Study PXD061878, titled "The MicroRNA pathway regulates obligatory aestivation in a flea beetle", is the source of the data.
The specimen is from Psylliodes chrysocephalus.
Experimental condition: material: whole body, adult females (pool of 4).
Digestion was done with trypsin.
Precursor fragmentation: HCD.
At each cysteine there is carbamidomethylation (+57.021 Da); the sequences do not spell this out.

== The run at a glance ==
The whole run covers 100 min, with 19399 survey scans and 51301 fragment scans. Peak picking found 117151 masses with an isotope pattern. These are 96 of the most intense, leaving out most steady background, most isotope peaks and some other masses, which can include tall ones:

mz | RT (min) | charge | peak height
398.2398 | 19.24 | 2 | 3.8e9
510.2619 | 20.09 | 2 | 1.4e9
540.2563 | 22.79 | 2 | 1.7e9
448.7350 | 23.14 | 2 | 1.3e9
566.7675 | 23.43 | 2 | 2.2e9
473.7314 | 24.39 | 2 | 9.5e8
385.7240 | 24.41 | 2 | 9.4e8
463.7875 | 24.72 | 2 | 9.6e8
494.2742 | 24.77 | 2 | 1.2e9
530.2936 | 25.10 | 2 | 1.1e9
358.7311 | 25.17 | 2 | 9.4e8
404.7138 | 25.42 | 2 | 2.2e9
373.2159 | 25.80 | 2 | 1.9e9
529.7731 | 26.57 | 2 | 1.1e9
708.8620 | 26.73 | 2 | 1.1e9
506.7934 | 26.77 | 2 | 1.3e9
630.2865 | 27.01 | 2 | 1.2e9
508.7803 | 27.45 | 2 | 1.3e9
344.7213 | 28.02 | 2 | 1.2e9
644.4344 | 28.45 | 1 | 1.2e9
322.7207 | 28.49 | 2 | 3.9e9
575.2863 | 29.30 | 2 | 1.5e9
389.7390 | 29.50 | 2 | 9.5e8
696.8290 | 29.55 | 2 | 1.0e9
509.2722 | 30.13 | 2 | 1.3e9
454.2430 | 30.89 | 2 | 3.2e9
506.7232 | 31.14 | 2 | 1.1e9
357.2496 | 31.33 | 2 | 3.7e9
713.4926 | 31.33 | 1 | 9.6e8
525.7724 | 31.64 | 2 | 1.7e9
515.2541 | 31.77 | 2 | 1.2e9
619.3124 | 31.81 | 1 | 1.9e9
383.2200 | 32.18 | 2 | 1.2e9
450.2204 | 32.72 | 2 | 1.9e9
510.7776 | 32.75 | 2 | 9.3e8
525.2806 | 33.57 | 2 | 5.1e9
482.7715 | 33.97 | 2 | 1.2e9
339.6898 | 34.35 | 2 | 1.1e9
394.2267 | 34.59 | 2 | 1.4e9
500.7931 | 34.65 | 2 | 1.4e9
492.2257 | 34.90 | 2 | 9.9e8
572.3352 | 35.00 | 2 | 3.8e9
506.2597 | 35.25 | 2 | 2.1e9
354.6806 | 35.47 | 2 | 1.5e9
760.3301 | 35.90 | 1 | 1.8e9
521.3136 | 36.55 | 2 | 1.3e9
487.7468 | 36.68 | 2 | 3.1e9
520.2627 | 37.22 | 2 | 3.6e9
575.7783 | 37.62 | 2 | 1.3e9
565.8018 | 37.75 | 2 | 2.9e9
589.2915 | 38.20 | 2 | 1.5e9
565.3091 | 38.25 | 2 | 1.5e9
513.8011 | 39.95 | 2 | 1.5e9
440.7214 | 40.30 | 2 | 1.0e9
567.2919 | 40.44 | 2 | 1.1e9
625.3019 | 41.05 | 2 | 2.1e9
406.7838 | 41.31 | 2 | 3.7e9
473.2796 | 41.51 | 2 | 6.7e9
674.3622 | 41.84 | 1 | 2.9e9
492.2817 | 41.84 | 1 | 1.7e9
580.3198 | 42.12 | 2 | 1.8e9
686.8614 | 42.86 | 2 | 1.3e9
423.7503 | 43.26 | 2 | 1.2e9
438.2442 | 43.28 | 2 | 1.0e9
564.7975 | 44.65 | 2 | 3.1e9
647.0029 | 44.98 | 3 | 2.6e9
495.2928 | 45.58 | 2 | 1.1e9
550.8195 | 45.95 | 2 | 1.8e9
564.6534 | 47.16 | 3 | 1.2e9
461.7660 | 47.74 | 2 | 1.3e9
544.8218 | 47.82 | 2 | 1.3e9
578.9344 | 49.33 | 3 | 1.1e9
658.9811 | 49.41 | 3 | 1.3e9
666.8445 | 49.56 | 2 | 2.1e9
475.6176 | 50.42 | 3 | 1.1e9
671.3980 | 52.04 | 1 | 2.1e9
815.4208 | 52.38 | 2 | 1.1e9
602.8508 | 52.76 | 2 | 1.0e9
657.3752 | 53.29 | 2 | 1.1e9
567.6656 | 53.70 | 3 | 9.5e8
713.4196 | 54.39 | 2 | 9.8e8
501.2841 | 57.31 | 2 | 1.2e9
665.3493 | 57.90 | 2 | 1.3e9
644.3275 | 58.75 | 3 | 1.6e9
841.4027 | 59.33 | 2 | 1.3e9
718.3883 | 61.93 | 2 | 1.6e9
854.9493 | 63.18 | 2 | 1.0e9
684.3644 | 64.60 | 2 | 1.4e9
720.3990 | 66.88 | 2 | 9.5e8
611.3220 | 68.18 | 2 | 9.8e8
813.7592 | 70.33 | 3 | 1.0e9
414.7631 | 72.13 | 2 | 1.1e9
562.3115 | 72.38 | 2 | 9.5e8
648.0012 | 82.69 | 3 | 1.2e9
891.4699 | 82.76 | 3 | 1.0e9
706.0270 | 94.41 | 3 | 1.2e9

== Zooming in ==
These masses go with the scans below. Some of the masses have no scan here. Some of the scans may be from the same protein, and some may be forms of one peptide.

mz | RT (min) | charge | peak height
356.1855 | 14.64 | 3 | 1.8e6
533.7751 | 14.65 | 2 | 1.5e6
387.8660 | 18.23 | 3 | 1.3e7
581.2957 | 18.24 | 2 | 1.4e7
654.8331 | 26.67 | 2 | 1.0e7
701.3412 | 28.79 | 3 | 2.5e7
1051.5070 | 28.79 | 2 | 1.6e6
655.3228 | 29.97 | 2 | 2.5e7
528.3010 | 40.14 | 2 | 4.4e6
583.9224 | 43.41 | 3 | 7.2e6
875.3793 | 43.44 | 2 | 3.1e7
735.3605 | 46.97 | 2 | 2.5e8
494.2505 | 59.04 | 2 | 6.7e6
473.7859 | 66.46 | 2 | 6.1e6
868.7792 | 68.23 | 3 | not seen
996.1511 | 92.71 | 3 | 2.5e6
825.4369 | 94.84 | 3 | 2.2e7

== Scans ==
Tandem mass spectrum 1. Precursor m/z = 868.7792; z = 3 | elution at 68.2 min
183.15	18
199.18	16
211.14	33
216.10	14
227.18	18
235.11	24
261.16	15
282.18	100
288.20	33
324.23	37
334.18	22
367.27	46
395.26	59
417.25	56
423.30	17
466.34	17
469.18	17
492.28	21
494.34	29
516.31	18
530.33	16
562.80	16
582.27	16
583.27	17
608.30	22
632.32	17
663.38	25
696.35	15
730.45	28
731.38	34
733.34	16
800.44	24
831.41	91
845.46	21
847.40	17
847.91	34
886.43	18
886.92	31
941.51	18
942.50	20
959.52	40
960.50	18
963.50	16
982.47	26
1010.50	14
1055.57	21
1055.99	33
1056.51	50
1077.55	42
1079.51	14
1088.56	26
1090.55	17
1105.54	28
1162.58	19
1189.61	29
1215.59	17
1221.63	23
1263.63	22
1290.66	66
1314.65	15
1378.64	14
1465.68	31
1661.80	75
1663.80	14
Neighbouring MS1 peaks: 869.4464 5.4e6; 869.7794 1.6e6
Peak annotations: 417.25 is y4; 516.31 is y5 +V; 663.38 is y6 +F; 800.44 is y7 +H; 963.50 is y8 +Y; 1077.55 is y9 +N; 1263.63 is y10 +W; 632.32 is y10^2+; 1465.68 is y12 +SD; 733.34 is y12^2+; 1661.80 is y14 +PV; 831.41 is y14^2+; 982.47 is y17^2+ +SSQ; 1055.99 is y18^2+ +F; 1105.54 is y19^2+ +V; 282.18 is b3 +APL; 395.26 is b4 +I; 494.34 is b5 +V; 886.43 is y15-H2O^2+; 886.92 is y15-NH3^2+; 367.27 is a4; 466.34 is a5; 183.15 is internal PL-CO; 199.18 is internal LI-CO; 211.14 is internal PL; 216.10 is internal SQ; 227.18 is internal LI; 235.11 is internal FS; 324.23 is internal PLI; 334.18 is internal VFS; 423.30 is internal PLIV
Peptide: APLIVFSSQPVSDWNYHFVGNVK
Estimated confidence: 99%
Protein: UDP-glucuronosyltransferase (PSYICH_LOCUS2953, A0A9P0CLC4)

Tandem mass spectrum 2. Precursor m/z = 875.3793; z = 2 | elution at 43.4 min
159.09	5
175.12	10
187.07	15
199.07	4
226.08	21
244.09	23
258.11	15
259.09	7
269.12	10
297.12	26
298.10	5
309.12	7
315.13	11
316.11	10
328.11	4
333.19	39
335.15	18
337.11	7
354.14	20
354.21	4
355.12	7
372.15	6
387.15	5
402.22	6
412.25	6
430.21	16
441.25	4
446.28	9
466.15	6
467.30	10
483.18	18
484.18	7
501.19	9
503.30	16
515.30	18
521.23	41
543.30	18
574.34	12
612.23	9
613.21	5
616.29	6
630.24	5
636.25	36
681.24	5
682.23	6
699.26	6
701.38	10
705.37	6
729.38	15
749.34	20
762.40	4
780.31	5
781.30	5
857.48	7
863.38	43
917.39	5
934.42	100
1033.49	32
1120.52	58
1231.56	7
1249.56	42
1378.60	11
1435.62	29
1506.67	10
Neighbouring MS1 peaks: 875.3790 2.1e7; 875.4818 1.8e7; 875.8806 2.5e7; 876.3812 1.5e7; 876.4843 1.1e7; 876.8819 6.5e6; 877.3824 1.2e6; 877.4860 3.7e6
Peak annotations: 175.12 is y1 +R; 335.15 is y2 +C; 521.23 is y3 +W; 636.25 is y4 +D; 749.34 is y5 +L; 863.38 is y6 +N; 934.42 is y7 +A; 1033.49 is y8 +V; 1120.52 is y9 +S; 1249.56 is y10 +E; 1378.60 is y11 +E; 1435.62 is y12 +G; 1506.67 is y13 +A; 244.09 is b2 +EN; 315.13 is b3 +A; 372.15 is b4 +G; 501.19 is b5 +E; 630.24 is b6 +E; 917.39 is y7-NH3; 1231.56 is y10-H2O; 226.08 is b2-H2O; 297.12 is b3-H2O; 298.10 is b3-NH3; 354.14 is b4-H2O; 355.12 is b4-NH3; 483.18 is b5-H2O; 612.23 is b6-H2O; 613.21 is b6-NH3; 699.26 is b7-H2O; 187.07 is internal GE; 258.11 is internal AGE; 259.09 is internal EE; 316.11 is internal GEE; 387.15 is internal AGEE; 159.09 is immonium W
Peptide: ENAGEESVANLDWCR
Estimated confidence: 99%
Protein: Succinate dehydrogenase [ubiquinone] flavoprotein subunit, mitochondrial (PSYICH_LOCUS6849, A0A9P0CTY8)

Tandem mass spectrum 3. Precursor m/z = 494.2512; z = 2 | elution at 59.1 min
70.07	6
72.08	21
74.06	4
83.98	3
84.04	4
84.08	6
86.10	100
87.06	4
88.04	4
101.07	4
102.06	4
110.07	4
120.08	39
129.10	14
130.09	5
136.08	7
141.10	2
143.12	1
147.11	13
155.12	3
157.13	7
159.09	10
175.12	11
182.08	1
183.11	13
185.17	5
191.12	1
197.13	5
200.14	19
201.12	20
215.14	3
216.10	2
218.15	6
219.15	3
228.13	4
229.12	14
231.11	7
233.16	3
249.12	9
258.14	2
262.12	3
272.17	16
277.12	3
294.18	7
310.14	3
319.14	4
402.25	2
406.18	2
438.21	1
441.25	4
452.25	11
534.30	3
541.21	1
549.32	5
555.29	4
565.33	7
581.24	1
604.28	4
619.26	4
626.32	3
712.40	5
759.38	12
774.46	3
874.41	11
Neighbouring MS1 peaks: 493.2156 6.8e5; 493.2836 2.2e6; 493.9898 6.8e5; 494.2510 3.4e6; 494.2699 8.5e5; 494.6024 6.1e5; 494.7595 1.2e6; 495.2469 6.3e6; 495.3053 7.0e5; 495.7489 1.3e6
Peak annotations: 147.11 is y1 +K; 294.18 is y2 +F; 441.25 is y3 +F; 555.29 is y4 +N; 759.38 is y6 +GF; 874.41 is y7 +D; 229.12 is b2 +LD; 129.10 is y1-H2O; 130.09 is y1-NH3; 201.12 is a2; 258.14 is a3; 262.12 is internal FN; 319.14 is internal GFN; 84.08 is immonium K-NH3; 86.10 is immonium L/I; 87.06 is immonium N; 88.04 is immonium D; 120.08 is immonium F
Peptide: LDGFNFFK
Estimated confidence: 99%
Protein: Enoyl-[acyl-carrier-protein] reductase, mitochondrial (PSYICH_LOCUS11990, A0A9P0D6F9)

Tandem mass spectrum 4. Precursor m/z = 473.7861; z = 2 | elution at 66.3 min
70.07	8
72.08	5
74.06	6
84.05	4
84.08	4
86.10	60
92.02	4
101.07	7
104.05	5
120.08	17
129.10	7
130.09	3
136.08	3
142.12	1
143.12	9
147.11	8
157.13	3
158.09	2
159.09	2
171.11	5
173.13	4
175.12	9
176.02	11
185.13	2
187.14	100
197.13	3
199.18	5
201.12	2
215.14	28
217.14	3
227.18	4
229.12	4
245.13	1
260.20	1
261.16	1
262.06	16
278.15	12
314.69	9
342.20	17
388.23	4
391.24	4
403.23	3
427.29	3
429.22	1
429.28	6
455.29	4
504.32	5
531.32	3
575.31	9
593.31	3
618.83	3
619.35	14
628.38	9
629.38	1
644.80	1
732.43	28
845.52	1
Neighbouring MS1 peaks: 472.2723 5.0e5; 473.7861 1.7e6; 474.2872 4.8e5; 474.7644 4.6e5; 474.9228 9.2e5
Peak annotations: 147.11 is y1 +K; 278.15 is y2 +M; 391.24 is y3 +I; 504.32 is y4 +L; 619.35 is y5 +D; 732.43 is y6 +I; 845.52 is y7 +L; 215.14 is b2 +TL; 129.10 is y1-H2O; 130.09 is y1-NH3; 197.13 is b2-H2O; 74.06 is a1; 187.14 is a2; 199.18 is internal LI-CO; 201.12 is internal ID-CO; 227.18 is internal LI; 229.12 is internal ID; 342.20 is internal LID; 455.29 is internal LIDL; 84.08 is immonium K-NH3; 86.10 is immonium L/I; 104.05 is immonium M
Peptide: TLIDLIMK
Estimated confidence: 99%
Protein: Enoyl-[acyl-carrier-protein] reductase, mitochondrial (PSYICH_LOCUS11990, A0A9P0D6F9)

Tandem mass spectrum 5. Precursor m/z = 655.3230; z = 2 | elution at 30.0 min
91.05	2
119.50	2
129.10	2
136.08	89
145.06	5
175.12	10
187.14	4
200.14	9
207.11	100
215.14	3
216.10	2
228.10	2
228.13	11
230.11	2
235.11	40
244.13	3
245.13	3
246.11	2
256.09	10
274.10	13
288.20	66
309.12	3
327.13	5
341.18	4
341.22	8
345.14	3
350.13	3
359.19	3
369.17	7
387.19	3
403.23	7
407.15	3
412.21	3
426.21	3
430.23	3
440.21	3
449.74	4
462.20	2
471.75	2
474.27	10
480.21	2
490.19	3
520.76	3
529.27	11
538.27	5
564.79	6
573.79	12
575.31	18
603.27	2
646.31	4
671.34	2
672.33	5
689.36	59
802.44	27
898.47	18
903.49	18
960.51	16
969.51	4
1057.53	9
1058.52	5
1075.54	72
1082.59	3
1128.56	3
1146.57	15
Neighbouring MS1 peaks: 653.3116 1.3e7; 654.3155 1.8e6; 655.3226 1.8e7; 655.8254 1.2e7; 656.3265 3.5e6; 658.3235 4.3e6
Peak annotations: 175.12 is y1 +R; 288.20 is y2 +L; 403.23 is y3 +D; 474.27 is y4 +A; 575.31 is y5 +T; 689.36 is y6 +N; 802.44 is y7 +I; 903.49 is y8 +T; 960.51 is y9 +G; 1075.54 is y10 +N(deam); 538.27 is y10^2+; 1146.57 is y11 +A; 573.79 is y11^2+; 235.11 is b2 +YA; 350.13 is b3 +N(deam); 407.15 is b4 +G; 671.34 is y6-H2O; 672.33 is y6-NH3; 471.75 is y9-H2O^2+; 1057.53 is y10-H2O; 1058.52 is y10-NH3; 529.27 is y10-H2O^2+; 1128.56 is y11-H2O; 564.79 is y11-H2O^2+; 490.19 is b5-H2O; 603.27 is b6-H2O; 207.11 is a2; 646.31 is precursor-H2O^2+; 187.14 is internal TI-CO; 200.14 is internal IN-CO; 215.14 is internal TI; 216.10 is internal NT; 228.13 is internal IN; 256.09 is internal N(deam)GT-H2O; 274.10 is internal N(deam)GT; 345.14 is internal AN(deam)GT; 387.19 is internal N(deam)GTI; 430.23 is internal TINT; 136.08 is immonium Y
Peptide: YAN(deam)GTINTADLR
Estimated confidence: 99%
Protein: Succinate dehydrogenase [ubiquinone] flavoprotein subunit, mitochondrial (PSYICH_LOCUS6849, A0A9P0CTY8)

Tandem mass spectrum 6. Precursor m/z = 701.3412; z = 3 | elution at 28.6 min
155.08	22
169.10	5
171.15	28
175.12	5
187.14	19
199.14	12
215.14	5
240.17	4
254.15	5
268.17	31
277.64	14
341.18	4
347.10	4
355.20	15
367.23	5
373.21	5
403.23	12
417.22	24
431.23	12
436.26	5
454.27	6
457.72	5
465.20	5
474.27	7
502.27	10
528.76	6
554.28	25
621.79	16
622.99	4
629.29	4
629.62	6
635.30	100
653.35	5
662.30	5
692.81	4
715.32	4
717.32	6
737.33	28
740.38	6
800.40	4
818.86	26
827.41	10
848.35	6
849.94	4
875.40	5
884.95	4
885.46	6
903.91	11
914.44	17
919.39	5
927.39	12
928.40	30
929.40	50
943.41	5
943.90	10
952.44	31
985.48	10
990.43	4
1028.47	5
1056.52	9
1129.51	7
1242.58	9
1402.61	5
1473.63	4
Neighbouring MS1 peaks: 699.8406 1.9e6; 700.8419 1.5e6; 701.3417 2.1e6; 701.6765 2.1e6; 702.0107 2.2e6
Peak annotations: 175.12 is y1 +R; 417.22 is y4 +GAN; 554.28 is y5 +H; 277.64 is y5^2+; 653.35 is y6 +V; 740.38 is y7 +S; 827.41 is y8 +S; 914.44 is y9 +S; 457.72 is y9^2+; 985.48 is y10 +A; 1056.52 is y11 +A; 528.76 is y11^2+; 1242.58 is y13 +GE; 621.79 is y13^2+; 1402.61 is y14 +C; 737.33 is y15^2+ +A; 818.86 is y16^2+ +Y; 875.40 is y17^2+ +L; 903.91 is y18^2+ +G; 952.44 is y19^2+ +P; 635.30 is y19^3+; 199.14 is b2 +VV; 171.15 is a2; 155.08 is internal PG; 254.15 is internal VPG; 268.17 is internal PGL; 347.10 is internal CGE; 367.23 is internal VPGL; 431.23 is internal PGLY; 502.27 is internal PGLYA; 662.30 is internal PGLYAC
Peptide: VVPGLYACGEAASSSVHGANR
Estimated confidence: 99%
Protein: Succinate dehydrogenase [ubiquinone] flavoprotein subunit, mitochondrial (PSYICH_LOCUS6849, A0A9P0CTY8)

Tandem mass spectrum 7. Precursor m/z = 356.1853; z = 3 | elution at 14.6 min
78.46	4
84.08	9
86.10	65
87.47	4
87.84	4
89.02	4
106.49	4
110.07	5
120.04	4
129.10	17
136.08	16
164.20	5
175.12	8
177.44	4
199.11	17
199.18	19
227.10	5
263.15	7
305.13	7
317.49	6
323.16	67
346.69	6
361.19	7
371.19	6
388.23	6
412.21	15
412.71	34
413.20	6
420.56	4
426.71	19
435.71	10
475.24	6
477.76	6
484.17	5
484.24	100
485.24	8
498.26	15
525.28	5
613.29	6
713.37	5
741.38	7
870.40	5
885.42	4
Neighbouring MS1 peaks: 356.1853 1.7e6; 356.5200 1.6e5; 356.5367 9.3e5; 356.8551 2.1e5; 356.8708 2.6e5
Peak annotations: 175.12 is y1 +R; 361.19 is y2 +W; 498.26 is y3 +H; 613.29 is y4 +D; 741.38 is y5 +K; 371.19 is y5^2+; 435.71 is y6^2+ +E; 484.24 is y7^2+ +P; 323.16 is y7^3+; 426.71 is y6-H2O^2+; 475.24 is y7-H2O^2+; 84.08 is immonium K-NH3; 110.07 is immonium H
Peptide: VPEKDHWR
Estimated confidence: 99%
Protein: Succinate dehydrogenase [ubiquinone] flavoprotein subunit, mitochondrial (PSYICH_LOCUS6849, A0A9P0CTY8)

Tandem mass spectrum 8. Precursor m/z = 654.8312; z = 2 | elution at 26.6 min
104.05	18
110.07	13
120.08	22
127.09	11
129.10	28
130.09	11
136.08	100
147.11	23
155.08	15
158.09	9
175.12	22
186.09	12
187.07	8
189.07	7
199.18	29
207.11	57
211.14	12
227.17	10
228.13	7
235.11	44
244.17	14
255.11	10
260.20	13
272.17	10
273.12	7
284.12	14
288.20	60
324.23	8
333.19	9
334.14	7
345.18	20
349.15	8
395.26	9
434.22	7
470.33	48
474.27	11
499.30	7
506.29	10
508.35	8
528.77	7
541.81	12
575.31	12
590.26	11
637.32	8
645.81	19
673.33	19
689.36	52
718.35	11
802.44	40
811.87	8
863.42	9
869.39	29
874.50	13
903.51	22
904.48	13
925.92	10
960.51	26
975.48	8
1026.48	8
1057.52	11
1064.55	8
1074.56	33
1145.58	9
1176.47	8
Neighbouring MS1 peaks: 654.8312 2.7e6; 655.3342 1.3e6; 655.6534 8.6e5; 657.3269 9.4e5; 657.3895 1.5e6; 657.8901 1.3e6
Compared with scan 5, the neutral mass is about 0.98 Da lighter. Shared peaks include that scan's b2, y1, y2, y4, y5, y6, y7 and y9. Moved by the same mass: scan 5's b3 to 349.15, y10 to 1074.56, y11 to 1145.58.
Peak annotations: 175.12 is y1 +R; 288.20 is y2 +L; 474.27 is y4 +AD; 575.31 is y5 +T; 689.36 is y6 +N; 345.18 is y6^2+; 802.44 is y7 +I; 960.51 is y9 +GT; 1074.56 is y10 +N; 1145.58 is y11 +A; 235.11 is b2 +YA; 349.15 is b3 +N; 158.09 is y1-NH3; 1057.52 is y10-NH3; 528.77 is y10-H2O^2+; 207.11 is a2; 186.09 is internal AN; 187.07 is internal AD; 228.13 is internal IN; 255.11 is internal NGT-H2O; 273.12 is internal NGT; 136.08 is immonium Y
Peptide: YANGTINTADLR
Estimated confidence: 99%
Protein: Succinate dehydrogenase [ubiquinone] flavoprotein subunit, mitochondrial (PSYICH_LOCUS6849, A0A9P0CTY8)

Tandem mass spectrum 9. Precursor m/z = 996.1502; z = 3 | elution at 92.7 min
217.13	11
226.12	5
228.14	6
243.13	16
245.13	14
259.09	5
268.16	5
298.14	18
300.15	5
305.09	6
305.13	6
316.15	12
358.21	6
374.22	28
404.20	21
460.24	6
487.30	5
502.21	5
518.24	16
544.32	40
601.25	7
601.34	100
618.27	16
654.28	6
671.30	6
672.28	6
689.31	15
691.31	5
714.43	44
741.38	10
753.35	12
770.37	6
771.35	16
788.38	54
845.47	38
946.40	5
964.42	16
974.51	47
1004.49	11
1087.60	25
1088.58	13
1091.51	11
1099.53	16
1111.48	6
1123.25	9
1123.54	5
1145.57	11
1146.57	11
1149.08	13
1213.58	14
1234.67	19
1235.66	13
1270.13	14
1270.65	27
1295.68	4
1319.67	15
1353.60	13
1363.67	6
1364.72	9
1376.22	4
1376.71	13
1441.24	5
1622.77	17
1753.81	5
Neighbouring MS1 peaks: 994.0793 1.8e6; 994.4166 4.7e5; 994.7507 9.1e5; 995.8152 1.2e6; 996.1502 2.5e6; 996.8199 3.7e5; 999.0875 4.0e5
Peak annotations: 374.22 is y4; 487.30 is y5 +L; 544.32 is y6 +G; 601.34 is y7 +G; 714.43 is y8 +I; 845.47 is y9 +M; 974.51 is y10 +E; 1087.60 is y11 +I; 1234.67 is y12 +F; 1622.77 is y16; 1753.81 is y17 +M; 1099.53 is y21^2+; 1149.08 is y22^2+ +V; 689.31 is b7; 788.38 is b8 +V; 1145.57 is b11 +PFL; 1363.67 is b13 +SM; 671.30 is b7-H2O; 672.28 is b7-NH3; 770.37 is b8-H2O; 771.35 is b8-NH3; 217.13 is internal PF-CO; 228.14 is internal IGG; 243.13 is internal IE; 245.13 is internal PF; 358.21 is internal PFL; 691.31 is internal PFLSMN(deam); 1146.57 is b11 isotope
Peptide: AVSTESNVPFLSMN(deam)GSEFIEMIGGLGAAR at M+1
Estimated confidence: 90%
Protein: AAA+ ATPase domain-containing protein (PSYICH_LOCUS11890, A0A9P0GJ20)

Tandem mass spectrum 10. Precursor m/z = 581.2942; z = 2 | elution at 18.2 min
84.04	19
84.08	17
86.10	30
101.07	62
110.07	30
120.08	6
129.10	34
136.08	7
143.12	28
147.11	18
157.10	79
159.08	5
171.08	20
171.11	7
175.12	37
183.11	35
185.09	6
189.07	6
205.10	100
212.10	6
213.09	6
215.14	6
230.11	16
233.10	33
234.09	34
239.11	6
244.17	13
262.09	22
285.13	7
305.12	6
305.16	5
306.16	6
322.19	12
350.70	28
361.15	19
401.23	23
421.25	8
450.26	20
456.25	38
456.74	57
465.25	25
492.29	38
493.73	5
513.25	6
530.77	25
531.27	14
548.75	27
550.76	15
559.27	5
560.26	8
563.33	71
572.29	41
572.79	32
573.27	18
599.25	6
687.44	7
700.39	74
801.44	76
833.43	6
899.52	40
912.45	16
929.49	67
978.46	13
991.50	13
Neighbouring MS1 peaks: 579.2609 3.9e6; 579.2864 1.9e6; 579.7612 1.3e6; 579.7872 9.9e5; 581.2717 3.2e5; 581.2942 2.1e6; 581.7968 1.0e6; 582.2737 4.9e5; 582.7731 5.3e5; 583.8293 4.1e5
Peak annotations: 175.12 is y1 +R; 322.19 is y2 +F; 421.25 is y3 +V; 492.29 is y4 +A; 563.33 is y5 +A; 700.39 is y6 +H; 350.70 is y6^2+; 801.44 is y7 +T; 401.23 is y7^2+; 929.49 is y8 +Q; 465.25 is y8^2+; 530.77 is y9^2+ +M; 233.10 is b2 +TM; 361.15 is b3 +Q; 599.25 is b5 +TH; 305.16 is y2-NH3; 456.25 is y8-H2O^2+; 456.74 is y8-NH3^2+; 205.10 is a2; 572.29 is precursor-H2O^2+; 572.79 is precursor-NH3^2+; 143.12 is internal AV-CO; 171.11 is internal AV; 212.10 is internal QT-H2O; 230.11 is internal QT; 239.11 is internal TH; 84.04 is immonium Q-NH3; 101.07 is immonium Q; 110.07 is immonium H; 120.08 is immonium F
Peptide: TMQTHAAVFR
Estimated confidence: 99%
Protein: Succinate dehydrogenase [ubiquinone] flavoprotein subunit, mitochondrial (PSYICH_LOCUS6849, A0A9P0CTY8)

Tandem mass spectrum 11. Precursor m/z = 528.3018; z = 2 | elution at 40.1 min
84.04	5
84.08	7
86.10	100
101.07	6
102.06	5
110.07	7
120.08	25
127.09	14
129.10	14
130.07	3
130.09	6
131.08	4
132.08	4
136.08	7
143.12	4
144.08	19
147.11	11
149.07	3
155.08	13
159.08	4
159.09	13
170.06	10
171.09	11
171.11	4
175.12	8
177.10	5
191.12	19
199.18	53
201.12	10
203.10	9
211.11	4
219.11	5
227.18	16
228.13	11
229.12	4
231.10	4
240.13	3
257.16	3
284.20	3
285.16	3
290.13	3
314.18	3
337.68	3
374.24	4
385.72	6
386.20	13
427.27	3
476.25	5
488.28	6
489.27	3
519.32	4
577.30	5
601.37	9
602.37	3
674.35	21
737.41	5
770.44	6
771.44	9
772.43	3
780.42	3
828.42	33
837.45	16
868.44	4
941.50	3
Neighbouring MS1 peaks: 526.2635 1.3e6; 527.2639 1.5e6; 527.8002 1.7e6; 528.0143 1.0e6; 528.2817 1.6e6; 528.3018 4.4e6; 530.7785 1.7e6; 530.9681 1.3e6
Peak annotations: 147.11 is y1 +K; 577.30 is y5; 674.35 is y6 +P; 337.68 is y6^2+; 386.20 is y7^2+ +P; 828.42 is y8 +G; 941.50 is y9 +L; 227.18 is b2 +LL; 284.20 is b3 +G; 129.10 is y1-H2O; 130.09 is y1-NH3; 199.18 is a2; 127.09 is internal GP-CO; 143.12 is internal LG-CO; 155.08 is internal GP; 171.11 is internal LG; 84.04 is immonium E-H2O; 84.08 is immonium K-NH3; 86.10 is immonium L/I; 102.06 is immonium E; 120.08 is immonium F
Peptide: LLGPPPFGEK at M+1
Estimated confidence: 99%
Protein: AAA+ ATPase domain-containing protein (PSYICH_LOCUS11890, A0A9P0GJ20)

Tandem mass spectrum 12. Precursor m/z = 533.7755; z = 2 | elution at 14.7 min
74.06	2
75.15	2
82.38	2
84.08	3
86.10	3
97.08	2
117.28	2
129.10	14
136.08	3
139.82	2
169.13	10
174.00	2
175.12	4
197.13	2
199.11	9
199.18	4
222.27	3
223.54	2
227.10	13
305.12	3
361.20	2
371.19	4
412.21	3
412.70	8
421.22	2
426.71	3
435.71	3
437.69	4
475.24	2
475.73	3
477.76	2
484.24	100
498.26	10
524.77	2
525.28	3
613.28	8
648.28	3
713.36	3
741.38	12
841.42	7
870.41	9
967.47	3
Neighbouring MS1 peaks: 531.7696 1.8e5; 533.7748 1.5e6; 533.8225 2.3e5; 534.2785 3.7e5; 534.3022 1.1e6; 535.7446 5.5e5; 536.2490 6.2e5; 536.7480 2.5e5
Same neutral mass as scan 7, in a different charge state and at about the same time. Shared peaks include scan 7's y1, y2, y3, y4, y5, y5^2+, y6^2+ and y7^2+.
Peak annotations: 175.12 is y1 +R; 361.20 is y2 +W; 498.26 is y3 +H; 613.28 is y4 +D; 741.38 is y5 +K; 371.19 is y5^2+; 870.41 is y6 +E; 435.71 is y6^2+; 967.47 is y7 +P; 484.24 is y7^2+; 197.13 is b2 +VP; 426.71 is y6-H2O^2+; 475.24 is y7-H2O^2+; 475.73 is y7-NH3^2+; 169.13 is a2; 524.77 is precursor-H2O^2+; 199.11 is internal PE-CO; 227.10 is internal PE; 84.08 is immonium K-NH3
Peptide: VPEKDHWR
Estimated confidence: 99%
Protein: Succinate dehydrogenase [ubiquinone] flavoprotein subunit, mitochondrial (PSYICH_LOCUS6849, A0A9P0CTY8)

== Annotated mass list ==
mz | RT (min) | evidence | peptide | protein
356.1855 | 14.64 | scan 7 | VPEKDHWR | Succinate dehydrogenase [ubiquinone] flavoprotein subunit, mitochondrial (A0A9P0CTY8)
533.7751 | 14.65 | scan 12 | VPEKDHWR | Succinate dehydrogenase [ubiquinone] flavoprotein subunit, mitochondrial (A0A9P0CTY8)
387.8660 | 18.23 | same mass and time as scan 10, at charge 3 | TMQTHAAVFR | Succinate dehydrogenase [ubiquinone] flavoprotein subunit, mitochondrial (A0A9P0CTY8)
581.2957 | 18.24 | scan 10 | TMQTHAAVFR | Succinate dehydrogenase [ubiquinone] flavoprotein subunit, mitochondrial (A0A9P0CTY8)
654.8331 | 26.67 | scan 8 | YANGTINTADLR | Succinate dehydrogenase [ubiquinone] flavoprotein subunit, mitochondrial (A0A9P0CTY8)
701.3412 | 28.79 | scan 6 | VVPGLYACGEAASSSVHGANR | Succinate dehydrogenase [ubiquinone] flavoprotein subunit, mitochondrial (A0A9P0CTY8)
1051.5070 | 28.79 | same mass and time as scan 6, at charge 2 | VVPGLYACGEAASSSVHGANR | Succinate dehydrogenase [ubiquinone] flavoprotein subunit, mitochondrial (A0A9P0CTY8)
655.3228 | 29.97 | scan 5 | YAN(deam)GTINTADLR | Succinate dehydrogenase [ubiquinone] flavoprotein subunit, mitochondrial (A0A9P0CTY8)
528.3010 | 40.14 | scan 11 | LLGPPPFGEK at M+1 | AAA+ ATPase domain-containing protein (A0A9P0GJ20)
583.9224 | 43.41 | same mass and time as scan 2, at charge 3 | ENAGEESVANLDWCR | Succinate dehydrogenase [ubiquinone] flavoprotein subunit, mitochondrial (A0A9P0CTY8)
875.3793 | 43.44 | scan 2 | ENAGEESVANLDWCR | Succinate dehydrogenase [ubiquinone] flavoprotein subunit, mitochondrial (A0A9P0CTY8)
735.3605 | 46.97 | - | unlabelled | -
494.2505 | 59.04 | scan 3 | LDGFNFFK | Enoyl-[acyl-carrier-protein] reductase, mitochondrial (A0A9P0D6F9)
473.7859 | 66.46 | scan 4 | TLIDLIMK | Enoyl-[acyl-carrier-protein] reductase, mitochondrial (A0A9P0D6F9)
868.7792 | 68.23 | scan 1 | APLIVFSSQPVSDWNYHFVGNVK | UDP-glucuronosyltransferase (A0A9P0CLC4)
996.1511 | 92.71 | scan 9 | AVSTESNVPFLSMN(deam)GSEFIEMIGGLGAAR at M+1 | AAA+ ATPase domain-containing protein (A0A9P0GJ20)
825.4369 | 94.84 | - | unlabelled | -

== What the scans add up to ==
- Scans 2, 5, 6, 7, 8, 10 and 12: 5 peptides of Succinate dehydrogenase [ubiquinone] flavoprotein subunit, mitochondrial (PSYICH_LOCUS6849, A0A9P0CTY8). These scans cover residues 429-449, 484-510, 516-525 and 614-621 of its 662 residues.
- Scans 3 and 4: 2 peptides of Enoyl-[acyl-carrier-protein] reductase, mitochondrial (PSYICH_LOCUS11990, A0A9P0D6F9). These scans cover residues 261-268 and 285-292 of its 335 residues.
- Scans 9 and 11: 2 peptides of AAA+ ATPase domain-containing protein (PSYICH_LOCUS11890, A0A9P0GJ20). These scans cover residues 335-363 and 719-728 of its 761 residues.